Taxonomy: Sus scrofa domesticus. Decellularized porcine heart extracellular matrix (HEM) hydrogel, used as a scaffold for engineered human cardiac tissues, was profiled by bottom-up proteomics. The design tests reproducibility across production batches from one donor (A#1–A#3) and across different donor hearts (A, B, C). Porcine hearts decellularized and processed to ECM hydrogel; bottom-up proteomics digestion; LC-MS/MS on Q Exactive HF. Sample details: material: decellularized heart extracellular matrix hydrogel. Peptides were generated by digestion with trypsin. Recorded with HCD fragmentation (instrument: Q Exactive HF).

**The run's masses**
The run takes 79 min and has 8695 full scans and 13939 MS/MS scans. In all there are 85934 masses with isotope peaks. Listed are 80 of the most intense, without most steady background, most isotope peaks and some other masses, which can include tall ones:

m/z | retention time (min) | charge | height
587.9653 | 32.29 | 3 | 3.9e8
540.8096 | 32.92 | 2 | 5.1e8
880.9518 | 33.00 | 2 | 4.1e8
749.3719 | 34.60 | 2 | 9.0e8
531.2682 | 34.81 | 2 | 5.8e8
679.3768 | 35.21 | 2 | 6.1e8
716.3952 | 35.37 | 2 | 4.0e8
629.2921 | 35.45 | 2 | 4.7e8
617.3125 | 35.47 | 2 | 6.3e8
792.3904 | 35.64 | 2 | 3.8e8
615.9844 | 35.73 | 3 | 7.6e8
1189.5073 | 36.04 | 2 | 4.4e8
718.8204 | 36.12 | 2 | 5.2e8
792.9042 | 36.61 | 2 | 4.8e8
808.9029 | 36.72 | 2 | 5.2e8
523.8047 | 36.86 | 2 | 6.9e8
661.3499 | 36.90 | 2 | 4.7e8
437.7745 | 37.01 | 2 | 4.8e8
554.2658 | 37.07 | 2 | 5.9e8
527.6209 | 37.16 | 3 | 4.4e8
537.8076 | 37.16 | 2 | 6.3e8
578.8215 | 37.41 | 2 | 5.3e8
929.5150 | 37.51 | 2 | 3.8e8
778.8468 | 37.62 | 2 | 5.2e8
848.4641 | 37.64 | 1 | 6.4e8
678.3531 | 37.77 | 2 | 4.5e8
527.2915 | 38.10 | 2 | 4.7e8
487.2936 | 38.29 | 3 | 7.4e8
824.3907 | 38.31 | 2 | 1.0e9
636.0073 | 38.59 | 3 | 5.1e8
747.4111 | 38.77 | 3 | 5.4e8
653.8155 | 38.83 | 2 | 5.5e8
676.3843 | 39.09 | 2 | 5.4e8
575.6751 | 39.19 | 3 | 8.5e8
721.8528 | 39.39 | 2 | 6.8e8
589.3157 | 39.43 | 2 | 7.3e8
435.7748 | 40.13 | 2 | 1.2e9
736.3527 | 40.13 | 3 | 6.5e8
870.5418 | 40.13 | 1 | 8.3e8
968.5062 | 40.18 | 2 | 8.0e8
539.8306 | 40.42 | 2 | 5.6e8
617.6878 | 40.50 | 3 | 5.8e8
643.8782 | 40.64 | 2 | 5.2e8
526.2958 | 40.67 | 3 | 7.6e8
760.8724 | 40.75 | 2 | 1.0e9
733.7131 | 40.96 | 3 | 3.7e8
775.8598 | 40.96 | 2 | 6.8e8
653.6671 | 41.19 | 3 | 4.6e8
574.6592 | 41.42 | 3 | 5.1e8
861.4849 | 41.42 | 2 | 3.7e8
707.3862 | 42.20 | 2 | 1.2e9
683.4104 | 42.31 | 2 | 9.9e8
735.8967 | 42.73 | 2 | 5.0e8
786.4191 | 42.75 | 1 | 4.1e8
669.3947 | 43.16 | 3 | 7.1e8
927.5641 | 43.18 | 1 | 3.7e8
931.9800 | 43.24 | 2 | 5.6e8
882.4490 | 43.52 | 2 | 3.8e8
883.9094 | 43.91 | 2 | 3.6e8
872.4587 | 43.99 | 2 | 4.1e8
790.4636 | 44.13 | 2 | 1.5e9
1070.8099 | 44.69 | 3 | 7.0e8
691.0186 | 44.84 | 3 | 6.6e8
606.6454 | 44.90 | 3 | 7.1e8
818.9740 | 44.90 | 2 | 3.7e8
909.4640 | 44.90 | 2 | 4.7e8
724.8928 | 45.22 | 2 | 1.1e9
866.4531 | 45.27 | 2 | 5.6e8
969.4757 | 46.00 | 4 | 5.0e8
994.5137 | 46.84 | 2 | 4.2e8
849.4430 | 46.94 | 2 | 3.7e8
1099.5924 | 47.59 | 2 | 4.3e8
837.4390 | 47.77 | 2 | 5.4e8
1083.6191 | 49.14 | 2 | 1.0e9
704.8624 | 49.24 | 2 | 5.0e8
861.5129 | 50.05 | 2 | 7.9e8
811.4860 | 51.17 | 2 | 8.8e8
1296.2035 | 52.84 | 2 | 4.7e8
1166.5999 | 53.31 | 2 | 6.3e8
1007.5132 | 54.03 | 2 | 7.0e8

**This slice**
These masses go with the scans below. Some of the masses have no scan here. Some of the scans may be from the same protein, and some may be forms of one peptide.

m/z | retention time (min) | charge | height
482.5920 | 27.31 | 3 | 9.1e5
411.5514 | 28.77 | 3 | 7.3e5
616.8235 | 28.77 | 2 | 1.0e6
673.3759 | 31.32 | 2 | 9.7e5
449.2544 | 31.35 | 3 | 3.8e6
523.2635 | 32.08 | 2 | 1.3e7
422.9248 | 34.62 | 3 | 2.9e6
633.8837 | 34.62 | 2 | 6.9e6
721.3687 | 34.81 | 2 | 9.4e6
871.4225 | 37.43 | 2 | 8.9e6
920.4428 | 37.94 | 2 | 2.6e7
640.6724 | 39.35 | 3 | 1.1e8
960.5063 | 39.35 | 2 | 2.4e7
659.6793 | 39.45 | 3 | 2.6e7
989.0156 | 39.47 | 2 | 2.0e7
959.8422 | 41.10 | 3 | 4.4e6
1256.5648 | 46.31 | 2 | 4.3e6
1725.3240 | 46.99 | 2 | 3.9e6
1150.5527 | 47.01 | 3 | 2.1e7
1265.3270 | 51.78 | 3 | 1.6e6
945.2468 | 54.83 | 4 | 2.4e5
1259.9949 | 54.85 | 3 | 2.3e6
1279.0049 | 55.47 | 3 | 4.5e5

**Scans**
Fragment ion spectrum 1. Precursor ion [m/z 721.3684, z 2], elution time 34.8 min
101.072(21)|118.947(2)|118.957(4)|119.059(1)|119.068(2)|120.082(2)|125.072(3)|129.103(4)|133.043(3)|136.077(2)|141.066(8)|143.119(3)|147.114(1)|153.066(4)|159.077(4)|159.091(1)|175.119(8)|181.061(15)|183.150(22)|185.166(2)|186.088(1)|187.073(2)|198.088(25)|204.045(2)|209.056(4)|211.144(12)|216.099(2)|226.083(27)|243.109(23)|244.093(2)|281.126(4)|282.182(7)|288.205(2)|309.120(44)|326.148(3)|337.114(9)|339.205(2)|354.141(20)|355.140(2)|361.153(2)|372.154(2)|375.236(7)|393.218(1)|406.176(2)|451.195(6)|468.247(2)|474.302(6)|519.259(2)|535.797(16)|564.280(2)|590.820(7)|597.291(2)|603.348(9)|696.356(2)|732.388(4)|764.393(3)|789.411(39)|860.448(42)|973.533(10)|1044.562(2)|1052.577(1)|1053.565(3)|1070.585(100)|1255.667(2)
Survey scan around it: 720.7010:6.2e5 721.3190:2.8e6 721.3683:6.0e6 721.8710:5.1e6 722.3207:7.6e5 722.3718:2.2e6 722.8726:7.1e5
Sequence: [+57.0215]-EGQPLAGEEVSIR
Assignment confidence: 0.60
Other candidates: E[+57.0215]GQPLAGEEVSIR [0.30]
The peaks do not settle the modification site.
Fragment assignments for the first candidate:
101.072,imm. Q
159.077,a1
175.119,y1
183.150,int. PL-CO
186.088,int. GQ
187.073,b1
211.144,int. PL
216.099,a2
226.083,b2-H2O
244.093,b2
282.182,int. PLA
288.205,y2
339.205,int. QPL
354.141,b3-H2O
372.154,b3
375.236,y3
451.195,b4-H2O
468.247,int. PLAGE
474.302,y4
535.797,y10++
564.280,b5-H2O
590.820,y11-H2O++
597.291,int. PLAGEE
603.348,y5
732.388,y6
789.411,y7
860.448,y8
973.533,y9
1052.577,y10-H2O
1053.565,y10-NH3
1070.585,y10
1255.667,y12

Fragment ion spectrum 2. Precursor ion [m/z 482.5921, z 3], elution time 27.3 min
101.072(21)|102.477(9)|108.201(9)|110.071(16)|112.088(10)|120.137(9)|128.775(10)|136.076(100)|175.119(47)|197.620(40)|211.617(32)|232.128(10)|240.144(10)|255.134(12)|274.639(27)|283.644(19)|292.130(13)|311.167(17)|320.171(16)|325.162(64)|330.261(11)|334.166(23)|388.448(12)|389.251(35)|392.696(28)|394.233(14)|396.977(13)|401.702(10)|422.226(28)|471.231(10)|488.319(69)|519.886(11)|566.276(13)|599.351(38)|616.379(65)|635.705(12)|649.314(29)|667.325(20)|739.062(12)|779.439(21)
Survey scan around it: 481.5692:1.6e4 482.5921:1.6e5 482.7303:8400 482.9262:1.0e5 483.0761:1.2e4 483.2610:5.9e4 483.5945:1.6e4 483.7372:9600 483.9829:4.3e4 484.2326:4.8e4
Sequence: [+57.0215]-RAHSGTYQVTLR
Assignment confidence: 0.60
Other candidates: RAH[+57.0215]SGTYQVTLR [0.10]
The peaks do not settle the modification site.
Fragment assignments for the first candidate:
101.072,imm. Q
110.071,imm. H
112.088,imm. R-NH3
136.076,imm. Y
175.119,y1
211.617,b3++
255.134,b4++
274.639,b5-H2O++
283.644,b5++
292.130,int. YQ
325.162,b6-H2O++
334.166,b6++
389.251,y3
394.233,a3
422.226,b3
488.319,y4
566.276,b5
599.351,y5-NH3
616.379,y5
649.314,b6-H2O
667.325,b6
779.439,y6

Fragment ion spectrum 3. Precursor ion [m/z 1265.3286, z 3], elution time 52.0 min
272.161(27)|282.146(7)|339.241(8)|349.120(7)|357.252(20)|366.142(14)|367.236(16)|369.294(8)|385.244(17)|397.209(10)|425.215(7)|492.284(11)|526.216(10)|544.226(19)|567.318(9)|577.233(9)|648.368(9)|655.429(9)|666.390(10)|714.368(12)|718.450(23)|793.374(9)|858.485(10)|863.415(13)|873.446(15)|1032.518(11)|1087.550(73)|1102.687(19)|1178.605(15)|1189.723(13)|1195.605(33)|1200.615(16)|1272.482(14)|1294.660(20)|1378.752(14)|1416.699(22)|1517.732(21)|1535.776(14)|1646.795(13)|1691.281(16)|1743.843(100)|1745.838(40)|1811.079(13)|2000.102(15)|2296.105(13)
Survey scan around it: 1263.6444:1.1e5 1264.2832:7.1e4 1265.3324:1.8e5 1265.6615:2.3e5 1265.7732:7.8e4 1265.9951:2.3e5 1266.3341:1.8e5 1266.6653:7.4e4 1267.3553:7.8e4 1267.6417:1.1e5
Sequence: LGTLPPSPLLLSM[+15.9949]NEVTASLPETTDLPEFFVASYK
Assignment confidence: 0.90
Other candidates: n/a
Fragment assignments:
272.161,b3
282.146,int. PPS
349.120,int. SM[+15.9949]N
357.252,a4
367.236,b4-H2O
385.244,b4
397.209,y3
492.284,int. PPSPL
544.226,int. PETTD
567.318,y5
648.368,b7-H2O
666.390,b7
863.415,y15-H2O++
1087.550,y9
1102.687,b11
1189.723,b12
1200.615,y10
1416.699,y12
1517.732,y13
1646.795,y14
1743.843,y15

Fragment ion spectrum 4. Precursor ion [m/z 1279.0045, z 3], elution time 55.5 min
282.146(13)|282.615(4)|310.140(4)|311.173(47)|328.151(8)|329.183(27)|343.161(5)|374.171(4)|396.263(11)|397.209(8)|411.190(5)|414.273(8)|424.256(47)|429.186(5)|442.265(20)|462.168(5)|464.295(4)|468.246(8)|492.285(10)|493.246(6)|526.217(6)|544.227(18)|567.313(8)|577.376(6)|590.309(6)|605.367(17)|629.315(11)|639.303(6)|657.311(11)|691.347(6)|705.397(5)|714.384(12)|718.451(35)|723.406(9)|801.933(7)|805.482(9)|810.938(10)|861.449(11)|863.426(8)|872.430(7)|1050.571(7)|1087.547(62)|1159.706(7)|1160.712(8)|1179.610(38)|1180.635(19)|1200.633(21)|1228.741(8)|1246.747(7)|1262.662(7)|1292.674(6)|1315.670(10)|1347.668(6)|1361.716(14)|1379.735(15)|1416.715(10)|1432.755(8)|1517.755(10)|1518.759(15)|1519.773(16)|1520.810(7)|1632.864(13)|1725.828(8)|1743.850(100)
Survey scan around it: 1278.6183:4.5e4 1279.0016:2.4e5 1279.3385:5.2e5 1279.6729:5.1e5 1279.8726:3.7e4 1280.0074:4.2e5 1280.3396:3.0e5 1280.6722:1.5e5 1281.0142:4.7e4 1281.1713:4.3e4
Sequence: [+57.0215]-LGTLPPSPLLLSMNEVTASLPETTDLPEFFVASYK
Assignment confidence: 0.35
Other candidates: n/a
Fragment assignments:
282.146,int. PPS
310.140,int. PET-H2O
311.173,b3-H2O
328.151,int. PET
329.183,b3
343.161,int. NEV
374.171,int. PEF
397.209,y3
414.273,a4
424.256,b4-H2O
442.265,b4
462.168,int. SMNE
468.246,y4
492.285,int. PPSPL
544.227,int. PETTD
567.313,y5
605.367,int. PPSPLL
657.311,int. PETTDL
691.347,int. PEFFVA
705.397,b7-H2O
714.384,y6
723.406,b7
861.449,y7
863.426,y15-H2O++
872.430,y15++
1087.547,y9
1159.706,b11
1160.712,b11 iso1
1200.633,y10
1228.741,b12-H2O
1246.747,b12
1315.670,y11
1416.715,y12
1517.755,y13
1518.759,y13 iso1
1519.773,y13 iso2
1725.828,y15-H2O
1743.850,y15

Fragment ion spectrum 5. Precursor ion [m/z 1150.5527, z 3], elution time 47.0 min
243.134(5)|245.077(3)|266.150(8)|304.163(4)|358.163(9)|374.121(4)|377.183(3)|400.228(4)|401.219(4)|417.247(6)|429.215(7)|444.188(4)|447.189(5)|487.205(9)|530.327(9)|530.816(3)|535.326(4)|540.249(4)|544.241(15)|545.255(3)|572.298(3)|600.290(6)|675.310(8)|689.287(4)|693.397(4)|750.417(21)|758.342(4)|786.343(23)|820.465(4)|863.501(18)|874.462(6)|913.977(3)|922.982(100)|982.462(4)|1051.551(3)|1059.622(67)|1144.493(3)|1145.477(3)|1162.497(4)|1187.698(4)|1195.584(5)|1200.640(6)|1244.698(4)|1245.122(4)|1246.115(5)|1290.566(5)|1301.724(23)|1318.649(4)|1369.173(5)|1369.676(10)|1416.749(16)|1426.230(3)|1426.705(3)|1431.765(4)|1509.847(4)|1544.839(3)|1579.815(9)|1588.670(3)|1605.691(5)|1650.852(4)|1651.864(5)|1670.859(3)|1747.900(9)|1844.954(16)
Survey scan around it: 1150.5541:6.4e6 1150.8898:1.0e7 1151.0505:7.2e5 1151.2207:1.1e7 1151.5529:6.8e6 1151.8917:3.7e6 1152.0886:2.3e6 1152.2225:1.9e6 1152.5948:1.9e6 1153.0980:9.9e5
Sequence: ISNVGEDSC[+57.0215]TVQWEPPAYDGGQPVLGYILER
Assignment confidence: 0.99
Other candidates: n/a
Fragment assignments:
243.134,int. LE
245.077,int. ED
266.150,int. PPA
304.163,y2
417.247,y3
429.215,int. PPAY
444.188,int. QWE
447.189,int. PAYD
530.327,y4
544.241,int. PPAYD
693.397,y5
750.417,y6
863.501,y7
874.462,y16++
913.977,y17-H2O++
922.982,y17++
1059.622,y9
1144.493,b11-H2O
1145.477,b11-NH3
1162.497,b11
1244.698,y11
1290.566,b12
1301.724,y12
1416.749,y13
1579.815,y14
1588.670,b14-NH3
1605.691,b14
1650.852,y15
1651.864,y15 iso1
1747.900,y16
1844.954,y17

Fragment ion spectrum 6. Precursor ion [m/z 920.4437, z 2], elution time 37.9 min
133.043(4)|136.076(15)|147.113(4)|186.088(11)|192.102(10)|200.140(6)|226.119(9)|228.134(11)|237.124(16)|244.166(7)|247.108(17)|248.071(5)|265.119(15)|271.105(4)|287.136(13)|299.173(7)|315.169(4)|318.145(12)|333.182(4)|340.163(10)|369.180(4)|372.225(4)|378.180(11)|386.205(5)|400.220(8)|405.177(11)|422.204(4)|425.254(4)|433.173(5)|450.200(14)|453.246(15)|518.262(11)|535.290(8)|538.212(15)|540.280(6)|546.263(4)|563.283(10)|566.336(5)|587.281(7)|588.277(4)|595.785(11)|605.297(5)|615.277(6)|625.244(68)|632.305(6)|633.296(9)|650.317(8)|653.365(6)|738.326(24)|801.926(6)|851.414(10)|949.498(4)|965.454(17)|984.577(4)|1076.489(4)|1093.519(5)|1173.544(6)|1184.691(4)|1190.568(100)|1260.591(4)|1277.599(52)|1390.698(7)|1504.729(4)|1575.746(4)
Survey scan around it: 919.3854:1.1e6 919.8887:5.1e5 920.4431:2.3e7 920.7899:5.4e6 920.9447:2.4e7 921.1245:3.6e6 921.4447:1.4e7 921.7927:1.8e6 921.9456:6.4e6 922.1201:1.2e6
Sequence: YTANLSPQNLISC[+57.0215]C[+57.0215]AK
Assignment confidence: 0.99
Other candidates: n/a
Fragment assignments:
133.043,imm. C(cam)
136.076,imm. Y
147.113,y1
186.088,int. AN
200.140,y2-H2O
226.119,int. PQ
228.134,int. NL
237.124,a2
247.108,b2-H2O
248.071,int. SC[+57.0215]
265.119,b2
287.136,int. TAN
299.173,int. ANL
315.169,int. NLS
318.145,b3-H2O
340.163,int. PQN
378.180,y3
386.205,int. ANLS
400.220,int. TANL
422.204,a4
433.173,b4-NH3
450.200,b4
453.246,int. PQNL
535.290,a5
538.212,y4
546.263,b5-NH3
563.283,b5
587.281,y10-NH3++
595.785,y10++
625.244,y5
632.305,b6-H2O
633.296,b6-NH3
650.317,b6
653.365,int. PQNLIS
738.326,y6
851.414,y7
965.454,y8
1076.489,y9-NH3
1093.519,y9
1173.544,y10-NH3
1190.568,y10
1277.599,y11
1390.698,y12
1504.729,y13
1575.746,y14

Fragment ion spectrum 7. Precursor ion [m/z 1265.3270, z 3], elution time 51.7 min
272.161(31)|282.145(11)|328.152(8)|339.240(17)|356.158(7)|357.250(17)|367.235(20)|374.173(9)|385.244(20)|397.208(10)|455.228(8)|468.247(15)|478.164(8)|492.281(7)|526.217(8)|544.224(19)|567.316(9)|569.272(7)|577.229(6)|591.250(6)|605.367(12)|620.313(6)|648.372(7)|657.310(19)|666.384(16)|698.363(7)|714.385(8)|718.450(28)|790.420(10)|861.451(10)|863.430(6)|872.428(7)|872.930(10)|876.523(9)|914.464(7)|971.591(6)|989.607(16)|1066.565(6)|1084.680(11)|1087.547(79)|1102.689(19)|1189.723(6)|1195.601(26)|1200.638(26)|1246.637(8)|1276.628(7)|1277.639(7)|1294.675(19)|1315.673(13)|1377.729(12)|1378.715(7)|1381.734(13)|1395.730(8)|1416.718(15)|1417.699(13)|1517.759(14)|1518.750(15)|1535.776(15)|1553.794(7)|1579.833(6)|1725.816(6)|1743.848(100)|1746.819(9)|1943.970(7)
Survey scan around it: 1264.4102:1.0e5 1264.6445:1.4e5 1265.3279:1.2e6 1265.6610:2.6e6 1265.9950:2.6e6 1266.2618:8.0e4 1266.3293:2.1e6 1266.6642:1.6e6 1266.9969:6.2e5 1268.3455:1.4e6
Same precursor as scan 3 and at about the same time. The peaks in common include that scan's b12, y3, y5, y9, y10, y12, y13 and y15.
Sequence: LGTLPPSPLLLSM[+15.9949]NEVTASLPETTDLPEFFVASYK
Assignment confidence: 0.99
Other candidates: n/a
Fragment assignments:
272.161,b3
282.145,int. PPS
328.152,int. PET
357.250,a4
367.235,b4-H2O
374.173,int. PEF
385.244,b4
397.208,y3
468.247,y4
478.164,int. SM[+15.9949]NE
492.281,int. PPSPL
544.224,int. PETTD
567.316,y5
605.367,int. PPSPLL
620.313,int. PEFFV
648.372,b7-H2O
657.310,int. PETTDL
666.384,b7
714.385,y6
861.451,y7
863.430,y15-H2O++
872.428,y15++
872.930,y15++ iso1
876.523,b9
971.591,b10-H2O
989.607,b10
1084.680,b11-H2O
1087.547,y9
1102.689,b11
1189.723,b12
1200.638,y10
1315.673,y11
1416.718,y12
1517.759,y13
1518.750,y13 iso1
1579.833,b15
1743.848,y15
1943.970,y17

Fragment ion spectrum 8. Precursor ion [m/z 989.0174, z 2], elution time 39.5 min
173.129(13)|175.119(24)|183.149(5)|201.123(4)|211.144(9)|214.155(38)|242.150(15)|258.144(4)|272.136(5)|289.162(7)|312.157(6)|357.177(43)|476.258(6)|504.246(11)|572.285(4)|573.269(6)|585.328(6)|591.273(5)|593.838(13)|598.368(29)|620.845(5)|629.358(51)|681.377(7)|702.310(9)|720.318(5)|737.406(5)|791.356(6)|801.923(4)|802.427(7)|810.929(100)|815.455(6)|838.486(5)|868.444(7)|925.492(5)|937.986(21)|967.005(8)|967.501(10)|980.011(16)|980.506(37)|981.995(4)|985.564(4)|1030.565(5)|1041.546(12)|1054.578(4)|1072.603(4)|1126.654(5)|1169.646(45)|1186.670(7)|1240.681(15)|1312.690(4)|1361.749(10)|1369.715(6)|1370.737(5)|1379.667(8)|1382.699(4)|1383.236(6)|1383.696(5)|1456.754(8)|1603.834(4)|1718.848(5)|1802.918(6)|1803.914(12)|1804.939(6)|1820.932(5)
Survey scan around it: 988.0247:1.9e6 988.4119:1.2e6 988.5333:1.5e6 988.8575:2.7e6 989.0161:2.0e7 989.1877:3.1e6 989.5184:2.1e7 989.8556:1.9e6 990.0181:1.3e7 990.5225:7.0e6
Sequence: [+57.0215]-ALDFSEAPSFTRPLVNR
Assignment confidence: 0.70
Other candidates: n/a
Fragment assignments:
175.119,y1
183.149,int. PL-CO
211.144,int. PL
214.155,a2
242.150,b2
272.136,y2-NH3
289.162,y2
357.177,b3
504.246,b4
573.269,b5-H2O
585.328,y10-NH3++
591.273,b5
593.838,y10++
598.368,y5
620.845,y11-NH3++
629.358,y11++
702.310,b6-H2O
720.318,b6
791.356,b7
801.923,y14-H2O++
802.427,y14-H2O++ iso1
810.929,y14++
838.486,y7-NH3
868.444,y15++
980.011,precursor-H2O++
980.506,precursor-NH3++
985.564,y8-NH3
1169.646,y10-NH3
1186.670,y10
1240.681,y11-NH3
1369.715,y12-NH3
1379.667,b12
1456.754,y13-NH3
1603.834,y14-NH3
1718.848,y15-NH3
1802.918,b16
1803.914,b16 iso1

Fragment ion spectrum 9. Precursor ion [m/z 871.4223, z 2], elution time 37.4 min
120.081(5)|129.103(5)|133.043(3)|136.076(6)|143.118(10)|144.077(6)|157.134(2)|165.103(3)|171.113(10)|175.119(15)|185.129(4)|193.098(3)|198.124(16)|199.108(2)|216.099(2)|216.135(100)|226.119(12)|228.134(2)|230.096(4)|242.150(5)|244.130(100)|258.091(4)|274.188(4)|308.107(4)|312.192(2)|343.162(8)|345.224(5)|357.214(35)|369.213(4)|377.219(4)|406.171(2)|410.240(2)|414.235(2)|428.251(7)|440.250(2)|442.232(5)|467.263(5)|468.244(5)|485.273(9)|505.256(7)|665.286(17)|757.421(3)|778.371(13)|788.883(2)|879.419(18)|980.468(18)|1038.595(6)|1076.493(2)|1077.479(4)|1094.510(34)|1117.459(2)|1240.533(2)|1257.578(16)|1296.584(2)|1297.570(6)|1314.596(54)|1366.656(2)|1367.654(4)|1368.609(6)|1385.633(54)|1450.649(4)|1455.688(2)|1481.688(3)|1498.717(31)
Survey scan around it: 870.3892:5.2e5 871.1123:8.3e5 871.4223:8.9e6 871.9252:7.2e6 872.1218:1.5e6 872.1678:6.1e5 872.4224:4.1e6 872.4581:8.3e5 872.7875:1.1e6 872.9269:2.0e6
Sequence: [+57.0215]-SVIAGYNTTLC[+57.0215]C[+57.0215]AVR
Assignment confidence: 0.50
Other candidates: n/a
Fragment assignments:
133.043,imm. C(cam)
136.076,imm. Y
143.118,int. AV-CO
157.134,int. IA-CO
171.113,int. AV
175.119,y1
185.129,int. IA
216.099,int. NT
216.135,a2
226.119,b2-H2O
242.150,int. IAG
244.130,b2
274.188,y2
345.224,y3
357.214,b3
406.171,int. AGYN
410.240,b4-H2O
428.251,b4
467.263,b5-H2O
485.273,b5
505.256,y4
665.286,y5
778.371,y6
879.419,y7
980.468,y8
1076.493,y9-H2O
1077.479,y9-NH3
1094.510,y9
1257.578,y10
1296.584,y11-H2O
1297.570,y11-NH3
1314.596,y11
1368.609,y12-NH3
1385.633,y12
1450.649,b13-H2O
1481.688,y13-NH3
1498.717,y13

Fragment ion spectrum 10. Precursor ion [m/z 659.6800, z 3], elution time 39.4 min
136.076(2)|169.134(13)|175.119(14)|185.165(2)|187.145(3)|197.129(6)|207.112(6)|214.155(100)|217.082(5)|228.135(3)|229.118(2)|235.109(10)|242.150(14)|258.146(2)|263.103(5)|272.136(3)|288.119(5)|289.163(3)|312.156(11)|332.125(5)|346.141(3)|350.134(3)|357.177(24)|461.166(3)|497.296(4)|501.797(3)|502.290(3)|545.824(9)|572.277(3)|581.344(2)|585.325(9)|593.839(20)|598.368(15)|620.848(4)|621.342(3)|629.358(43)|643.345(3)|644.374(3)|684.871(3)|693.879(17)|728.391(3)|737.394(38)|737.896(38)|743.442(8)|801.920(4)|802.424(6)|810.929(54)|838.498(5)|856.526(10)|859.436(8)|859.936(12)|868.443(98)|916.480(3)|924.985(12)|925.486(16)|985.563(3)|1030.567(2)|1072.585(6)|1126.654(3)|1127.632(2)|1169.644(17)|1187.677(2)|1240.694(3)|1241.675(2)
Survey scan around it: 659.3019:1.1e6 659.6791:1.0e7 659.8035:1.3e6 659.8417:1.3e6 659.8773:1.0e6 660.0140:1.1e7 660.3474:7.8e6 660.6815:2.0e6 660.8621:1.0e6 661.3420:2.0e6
Sequence: [+57.0215]-ALDFSEAPSFTRPLVNR
Assignment confidence: 0.85
Other candidates: n/a
Fragment assignments:
175.119,y1
207.112,int. FS-CO
214.155,a2
217.082,int. SE
229.118,int. LD
235.109,int. FS
242.150,b2
263.103,int. DF
272.136,y2-NH3
288.119,int. SEA
289.163,y2
332.125,int. DFS-H2O
350.134,int. DFS
357.177,b3
501.797,y8++
581.344,y5-NH3
585.325,y10-NH3++
593.839,y10++
598.368,y5
620.848,y11-NH3++
629.358,y11++
684.871,y12-H2O++
693.879,y12++
728.391,y13-H2O++
737.394,y13++
737.896,y13++ iso1
801.920,y14-H2O++
802.424,y14-NH3++
810.929,y14++
838.498,y7-NH3
859.436,y15-H2O++
859.936,y15-NH3++
868.443,y15++
916.480,y16-NH3++
924.985,y16++
925.486,y16++ iso1
985.563,y8-NH3
1072.585,y9-NH3
1169.644,y10-NH3

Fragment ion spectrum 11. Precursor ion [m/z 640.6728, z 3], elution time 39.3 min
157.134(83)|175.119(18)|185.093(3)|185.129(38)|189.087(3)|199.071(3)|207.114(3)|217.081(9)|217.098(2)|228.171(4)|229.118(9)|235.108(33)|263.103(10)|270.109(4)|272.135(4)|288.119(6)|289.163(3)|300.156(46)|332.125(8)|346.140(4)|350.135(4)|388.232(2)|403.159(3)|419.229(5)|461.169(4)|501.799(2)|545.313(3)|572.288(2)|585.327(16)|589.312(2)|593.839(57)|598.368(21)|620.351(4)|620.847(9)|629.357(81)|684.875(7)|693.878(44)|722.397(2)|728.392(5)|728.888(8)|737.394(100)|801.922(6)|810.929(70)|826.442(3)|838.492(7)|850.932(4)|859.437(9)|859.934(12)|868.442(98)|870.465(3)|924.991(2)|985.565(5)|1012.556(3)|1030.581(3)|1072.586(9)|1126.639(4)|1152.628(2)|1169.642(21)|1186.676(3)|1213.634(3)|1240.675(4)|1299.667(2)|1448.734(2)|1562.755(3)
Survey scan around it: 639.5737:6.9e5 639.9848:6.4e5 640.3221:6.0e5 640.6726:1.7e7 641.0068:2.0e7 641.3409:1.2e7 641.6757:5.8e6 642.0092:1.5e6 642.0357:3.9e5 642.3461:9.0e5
Relative to scan 10, the neutral mass is about 57.02 Da lighter. Shared peaks include scan 10's y8++, y10++, y11++, y12++, y13++, y14++, y15++ and y16++. Moved by the same mass: that scan's b2 to 185.129, b3 to 300.156.
Sequence: ALDFSEAPSFTRPLVNR
Assignment confidence: 0.99
Other candidates: n/a
Fragment assignments:
157.134,a2
175.119,y1
185.093,int. PS
185.129,b2
189.087,int. SE-CO
199.071,int. SE-H2O
207.114,int. FS-CO
217.081,int. SE
217.098,int. FS-H2O
229.118,int. LD
235.108,int. FS
263.103,int. DF
270.109,int. SEA-H2O
272.135,y2-NH3
288.119,int. SEA
289.163,y2
300.156,b3
332.125,int. DFS-H2O
350.135,int. DFS
388.232,y3
501.799,y8++
545.313,y9++
585.327,y10-NH3++
589.312,int. PSFTR
593.839,y10++
598.368,y5
620.351,y11-H2O++
620.847,y11-NH3++
629.357,y11++
684.875,y12-H2O++
693.878,y12++
728.392,y13-H2O++
728.888,y13-NH3++
737.394,y13++
801.922,y14-H2O++
810.929,y14++
838.492,y7-NH3
859.437,y15-H2O++
859.934,y15-NH3++
868.442,y15++
924.991,y16++
985.565,y8-NH3
1072.586,y9-NH3
1169.642,y10-NH3
1186.676,y10
1240.675,y11-NH3

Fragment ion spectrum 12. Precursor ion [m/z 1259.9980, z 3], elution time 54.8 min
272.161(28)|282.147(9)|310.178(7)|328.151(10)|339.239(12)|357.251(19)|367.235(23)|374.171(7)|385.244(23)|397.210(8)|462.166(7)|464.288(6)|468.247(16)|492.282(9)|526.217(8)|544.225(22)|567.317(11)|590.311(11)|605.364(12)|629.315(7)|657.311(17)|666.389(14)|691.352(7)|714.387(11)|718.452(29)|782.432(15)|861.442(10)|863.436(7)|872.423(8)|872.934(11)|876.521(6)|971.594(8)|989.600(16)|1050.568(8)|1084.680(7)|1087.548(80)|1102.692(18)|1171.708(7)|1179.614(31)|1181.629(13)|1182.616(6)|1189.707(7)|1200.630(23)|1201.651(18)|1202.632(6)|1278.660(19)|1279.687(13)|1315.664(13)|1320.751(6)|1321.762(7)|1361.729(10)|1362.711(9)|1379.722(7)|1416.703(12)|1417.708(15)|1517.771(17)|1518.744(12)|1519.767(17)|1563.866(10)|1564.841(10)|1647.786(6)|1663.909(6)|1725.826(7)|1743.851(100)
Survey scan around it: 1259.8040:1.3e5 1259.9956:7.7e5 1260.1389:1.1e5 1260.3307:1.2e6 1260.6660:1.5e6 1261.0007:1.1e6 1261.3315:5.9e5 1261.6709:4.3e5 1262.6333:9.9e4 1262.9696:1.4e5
Compared with scan 7, this peptide measures about 15.99 Da lighter. Shared peaks include scan 7's y7, y9, y10, y11, y12, y13, y15 and y15++. Shifted by that mass: scan 7's b15 to 1563.866.
Sequence: LGTLPPSPLLLSMNEVTASLPETTDLPEFFVASYK
Assignment confidence: 0.99
Other candidates: n/a
Fragment assignments:
272.161,b3
282.147,int. PPS
310.178,y2
328.151,int. PET
357.251,a4
367.235,b4-H2O
374.171,int. PEF
385.244,b4
397.210,y3
462.166,int. SMNE
464.288,b5-H2O
468.247,y4
492.282,int. PPSPL
544.225,int. PETTD
567.317,y5
605.364,int. PPSPLL
657.311,int. PETTDL
666.389,b7
714.387,y6
861.442,y7
863.436,y15-H2O++
872.423,y15++
876.521,b9
971.594,b10-H2O
989.600,b10
1084.680,b11-H2O
1087.548,y9
1102.692,b11
1171.708,b12-H2O
1182.616,y10-H2O
1189.707,b12
1200.630,y10
1315.664,y11
1320.751,b13
1321.762,b13 iso1
1416.703,y12
1417.708,y12 iso1
1517.771,y13
1563.866,b15
1725.826,y15-H2O
1743.851,y15

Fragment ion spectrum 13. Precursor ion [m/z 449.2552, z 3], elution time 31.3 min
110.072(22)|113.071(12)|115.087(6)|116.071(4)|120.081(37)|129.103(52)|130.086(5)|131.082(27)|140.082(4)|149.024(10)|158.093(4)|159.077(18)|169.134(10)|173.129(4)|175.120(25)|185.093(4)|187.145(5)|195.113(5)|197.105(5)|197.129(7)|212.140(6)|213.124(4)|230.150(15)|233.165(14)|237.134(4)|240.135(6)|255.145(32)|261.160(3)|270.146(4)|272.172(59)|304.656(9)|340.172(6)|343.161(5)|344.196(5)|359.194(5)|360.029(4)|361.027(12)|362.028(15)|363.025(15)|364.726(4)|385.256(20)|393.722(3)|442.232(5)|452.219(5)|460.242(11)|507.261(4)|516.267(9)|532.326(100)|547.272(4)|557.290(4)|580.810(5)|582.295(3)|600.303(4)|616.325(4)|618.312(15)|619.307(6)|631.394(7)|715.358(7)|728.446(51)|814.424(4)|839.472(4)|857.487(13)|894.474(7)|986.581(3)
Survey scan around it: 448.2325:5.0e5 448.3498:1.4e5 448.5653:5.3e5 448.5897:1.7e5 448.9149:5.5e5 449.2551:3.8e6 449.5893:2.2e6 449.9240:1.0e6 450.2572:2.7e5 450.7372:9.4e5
Sequence: ASTTKEPVFIPR
Assignment confidence: 0.99
Other candidates: n/a
Fragment assignments:
120.081,imm. F
131.082,a2
158.093,y1-NH3
159.077,b2
169.134,int. PV-CO
175.120,y1
197.129,int. PV
212.140,int. TK-H2O
230.150,int. TK
233.165,int. FI-CO
255.145,y2-NH3
261.160,int. FI
272.172,y2
343.161,b4-H2O
344.196,int. PVF
359.194,int. TKE
364.726,y6++
385.256,y3
460.242,int. TTKE
532.326,y4
600.303,b6-H2O
618.312,b6
631.394,y5
715.358,b7
728.446,y6
814.424,b8
839.472,y7-H2O
857.487,y7

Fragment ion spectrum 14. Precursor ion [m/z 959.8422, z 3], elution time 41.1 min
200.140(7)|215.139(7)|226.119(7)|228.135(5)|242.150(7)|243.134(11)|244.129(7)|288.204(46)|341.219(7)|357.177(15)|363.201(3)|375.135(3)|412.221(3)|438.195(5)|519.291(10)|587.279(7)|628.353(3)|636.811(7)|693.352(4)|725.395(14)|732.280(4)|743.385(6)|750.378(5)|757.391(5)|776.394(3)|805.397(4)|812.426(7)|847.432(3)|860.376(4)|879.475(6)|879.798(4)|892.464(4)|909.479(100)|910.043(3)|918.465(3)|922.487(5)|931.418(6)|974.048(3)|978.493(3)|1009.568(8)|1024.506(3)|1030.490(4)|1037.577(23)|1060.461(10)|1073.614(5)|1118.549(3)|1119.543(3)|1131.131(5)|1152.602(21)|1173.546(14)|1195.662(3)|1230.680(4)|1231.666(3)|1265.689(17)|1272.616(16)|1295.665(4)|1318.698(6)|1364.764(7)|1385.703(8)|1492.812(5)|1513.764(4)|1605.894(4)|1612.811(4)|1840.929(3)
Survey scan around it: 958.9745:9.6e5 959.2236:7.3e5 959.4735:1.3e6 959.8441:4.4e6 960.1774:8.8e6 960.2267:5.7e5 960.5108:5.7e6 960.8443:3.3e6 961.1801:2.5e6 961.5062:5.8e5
Sequence: IENMEDKAELVLQVIDKPSPPQDIR
Assignment confidence: 0.99
Other candidates: n/a
Fragment assignments:
200.140,int. KA
215.139,a2
226.119,int. PQ
228.135,int. QV
242.150,int. LQ
243.134,b2
244.129,int. DK
288.204,y2
341.219,int. VLQ
357.177,b3
363.201,y6++
375.135,int. ENM
519.291,y9++
587.279,b10++
636.811,b11++
693.352,b12++
725.395,y6
732.280,b6
757.391,b13++
812.426,y7
860.376,b7
909.479,y8
931.418,b8
974.048,y17++
1009.568,y18++
1037.577,y9
1060.461,b9
1073.614,y19++
1131.131,y20++
1152.602,y10
1173.546,b10
1195.662,y21++
1265.689,y11
1272.616,b11
1295.665,b23++
1364.764,y12
1385.703,b12
1492.812,y13
1513.764,b13
1605.894,y14
1612.811,b14
1840.929,b16

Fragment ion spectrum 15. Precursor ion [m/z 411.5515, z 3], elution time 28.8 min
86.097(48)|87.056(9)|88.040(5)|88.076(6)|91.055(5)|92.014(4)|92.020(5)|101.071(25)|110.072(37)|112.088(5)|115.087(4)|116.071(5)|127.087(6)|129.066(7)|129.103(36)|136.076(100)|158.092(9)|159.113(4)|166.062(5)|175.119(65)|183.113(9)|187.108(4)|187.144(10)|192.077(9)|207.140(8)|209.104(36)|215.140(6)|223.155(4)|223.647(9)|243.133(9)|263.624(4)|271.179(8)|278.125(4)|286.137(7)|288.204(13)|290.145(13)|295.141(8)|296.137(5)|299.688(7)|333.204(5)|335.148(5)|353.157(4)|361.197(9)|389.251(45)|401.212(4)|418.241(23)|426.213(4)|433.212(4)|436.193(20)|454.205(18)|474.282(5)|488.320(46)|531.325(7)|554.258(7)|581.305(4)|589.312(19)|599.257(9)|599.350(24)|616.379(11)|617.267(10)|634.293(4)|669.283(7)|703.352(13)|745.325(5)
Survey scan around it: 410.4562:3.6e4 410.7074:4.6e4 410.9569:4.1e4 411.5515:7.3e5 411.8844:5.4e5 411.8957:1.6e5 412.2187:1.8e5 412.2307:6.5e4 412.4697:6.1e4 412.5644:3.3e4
Sequence: AHSGTYQVTLR
Assignment confidence: 0.99
Other candidates: n/a
Fragment assignments:
86.097,imm. L/I
101.071,imm. Q
110.072,imm. H
112.088,imm. R-NH3
136.076,imm. Y
158.092,y1-NH3
175.119,y1
187.144,int. TL-CO
209.104,b2
215.140,int. TL
271.179,y2-NH3
278.125,b3-H2O
288.204,y2
296.137,b3
299.688,y5-H2O++
335.148,b4-H2O
353.157,b4
389.251,y3
426.213,a5
436.193,b5-H2O
454.205,b5
488.320,y4
581.305,y10++
599.257,b6-H2O
599.350,y5-NH3
616.379,y5
617.267,b6
745.325,b7

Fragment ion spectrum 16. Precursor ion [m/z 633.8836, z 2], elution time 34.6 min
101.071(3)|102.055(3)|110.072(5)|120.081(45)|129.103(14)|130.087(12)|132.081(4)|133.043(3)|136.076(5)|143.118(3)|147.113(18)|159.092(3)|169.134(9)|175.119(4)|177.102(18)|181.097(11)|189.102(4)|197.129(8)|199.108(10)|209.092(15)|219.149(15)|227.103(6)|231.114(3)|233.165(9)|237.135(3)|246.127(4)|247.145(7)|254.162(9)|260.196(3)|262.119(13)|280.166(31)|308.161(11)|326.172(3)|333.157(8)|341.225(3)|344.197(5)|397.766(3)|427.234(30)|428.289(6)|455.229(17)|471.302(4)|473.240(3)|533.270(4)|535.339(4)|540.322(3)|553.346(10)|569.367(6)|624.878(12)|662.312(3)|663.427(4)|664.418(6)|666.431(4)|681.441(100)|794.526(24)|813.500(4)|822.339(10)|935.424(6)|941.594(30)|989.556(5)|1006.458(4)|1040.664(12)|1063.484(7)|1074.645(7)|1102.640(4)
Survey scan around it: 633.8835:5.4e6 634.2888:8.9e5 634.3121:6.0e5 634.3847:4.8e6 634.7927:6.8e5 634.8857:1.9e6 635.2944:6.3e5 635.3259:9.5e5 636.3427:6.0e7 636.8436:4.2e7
Sequence: EPVFIPRPAIK
Assignment confidence: 0.99
Other candidates: n/a
Fragment assignments:
102.055,a1
120.081,imm. F
129.103,y1-H2O
130.087,y1-NH3
147.113,y1
169.134,int. PV-CO
197.129,int. PV
199.108,a2
209.092,b2-H2O
219.149,int. VF-CO
227.103,b2
247.145,int. VF
254.162,int. PR
260.196,y2
308.161,b3-H2O
326.172,b3
341.225,y6++
344.197,int. PVF
397.766,y7++
428.289,y4
455.229,b4-H2O
471.302,y8++
473.240,b4
535.339,int. PRPAI
569.367,y10++
624.878,precursor-H2O++
664.418,y6-NH3
681.441,y6
794.526,y7
941.594,y8
989.556,b9-H2O
1040.664,y9
1102.640,b10-H2O

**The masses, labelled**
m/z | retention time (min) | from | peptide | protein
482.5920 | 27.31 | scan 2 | [+57.0215]-RAHSGTYQVTLR (uncertain) | Myosin-binding protein C, cardiac-type (A0A8D0VYE9), if the peptide is right
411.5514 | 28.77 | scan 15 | AHSGTYQVTLR | Myosin-binding protein C, cardiac-type (A0A8D0VYE9)
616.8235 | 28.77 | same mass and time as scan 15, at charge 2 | AHSGTYQVTLR | Myosin-binding protein C, cardiac-type (A0A8D0VYE9)
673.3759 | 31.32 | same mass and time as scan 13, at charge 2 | ASTTKEPVFIPR | Myosin-binding protein C, cardiac-type (A0A8D0VYE9)
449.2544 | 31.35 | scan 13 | ASTTKEPVFIPR | Myosin-binding protein C, cardiac-type (A0A8D0VYE9)
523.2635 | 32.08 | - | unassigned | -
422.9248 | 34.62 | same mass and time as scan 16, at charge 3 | EPVFIPRPAIK | Myosin-binding protein C, cardiac-type (A0A8D0VYE9)
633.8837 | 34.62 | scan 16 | EPVFIPRPAIK | Myosin-binding protein C, cardiac-type (A0A8D0VYE9)
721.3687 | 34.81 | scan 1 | [+57.0215]-EGQPLAGEEVSIR (site uncertain) | Myosin-binding protein C, cardiac-type (A0A8D0VYE9)
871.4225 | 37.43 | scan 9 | [+57.0215]-SVIAGYNTTLC[+57.0215]C[+57.0215]AVR (only a guess) | Myosin-binding protein C, cardiac-type (A0A8D0VYE9), if the peptide is right
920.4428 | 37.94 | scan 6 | YTANLSPQNLISC[+57.0215]C[+57.0215]AK | TINAG
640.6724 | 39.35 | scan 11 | ALDFSEAPSFTRPLVNR | Myosin-binding protein C, cardiac-type (A0A8D0VYE9)
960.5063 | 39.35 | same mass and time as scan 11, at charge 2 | ALDFSEAPSFTRPLVNR | Myosin-binding protein C, cardiac-type (A0A8D0VYE9)
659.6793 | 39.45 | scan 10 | [+57.0215]-ALDFSEAPSFTRPLVNR | Myosin-binding protein C, cardiac-type (A0A8D0VYE9)
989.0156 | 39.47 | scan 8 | [+57.0215]-ALDFSEAPSFTRPLVNR (uncertain) | Myosin-binding protein C, cardiac-type (A0A8D0VYE9), if the peptide is right
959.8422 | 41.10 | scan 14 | IENMEDKAELVLQVIDKPSPPQDIR | Myosin-binding protein C, cardiac-type (A0A8D0VYE9)
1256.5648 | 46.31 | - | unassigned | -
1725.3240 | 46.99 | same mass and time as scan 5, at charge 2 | ISNVGEDSC[+57.0215]TVQWEPPAYDGGQPVLGYILER | Myosin-binding protein C, cardiac-type (A0A8D0VYE9)
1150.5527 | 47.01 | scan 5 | ISNVGEDSC[+57.0215]TVQWEPPAYDGGQPVLGYILER | Myosin-binding protein C, cardiac-type (A0A8D0VYE9)
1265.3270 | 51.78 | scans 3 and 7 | LGTLPPSPLLLSM[+15.9949]NEVTASLPETTDLPEFFVASYK | TINAG
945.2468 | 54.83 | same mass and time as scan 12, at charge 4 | LGTLPPSPLLLSMNEVTASLPETTDLPEFFVASYK | TINAG
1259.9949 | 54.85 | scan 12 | LGTLPPSPLLLSMNEVTASLPETTDLPEFFVASYK | TINAG
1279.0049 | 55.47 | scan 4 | [+57.0215]-LGTLPPSPLLLSMNEVTASLPETTDLPEFFVASYK (only a guess) | TINAG, if the peptide is right

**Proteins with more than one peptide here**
- Scans 1, 5, 10, 11, 13, 14, 15 and 16: 7 peptides of Myosin-binding protein C, cardiac-type (A0A8D0VYE9). These scans cover residues 962-992, 1192-1204, 1220-1255, 1333-1348 and 1356-1372 of its 1457 residues. Scans 2, 8 and 9 may belong here too.
- Scans 3, 6, 7 and 12: 2 peptides of Tubulointerstitial nephritis antigen (TINAG, A0A8D1ZMV5). These scans cover residues 192-226 and 264-279 of its 476 residues. Scan 4 may belong here too.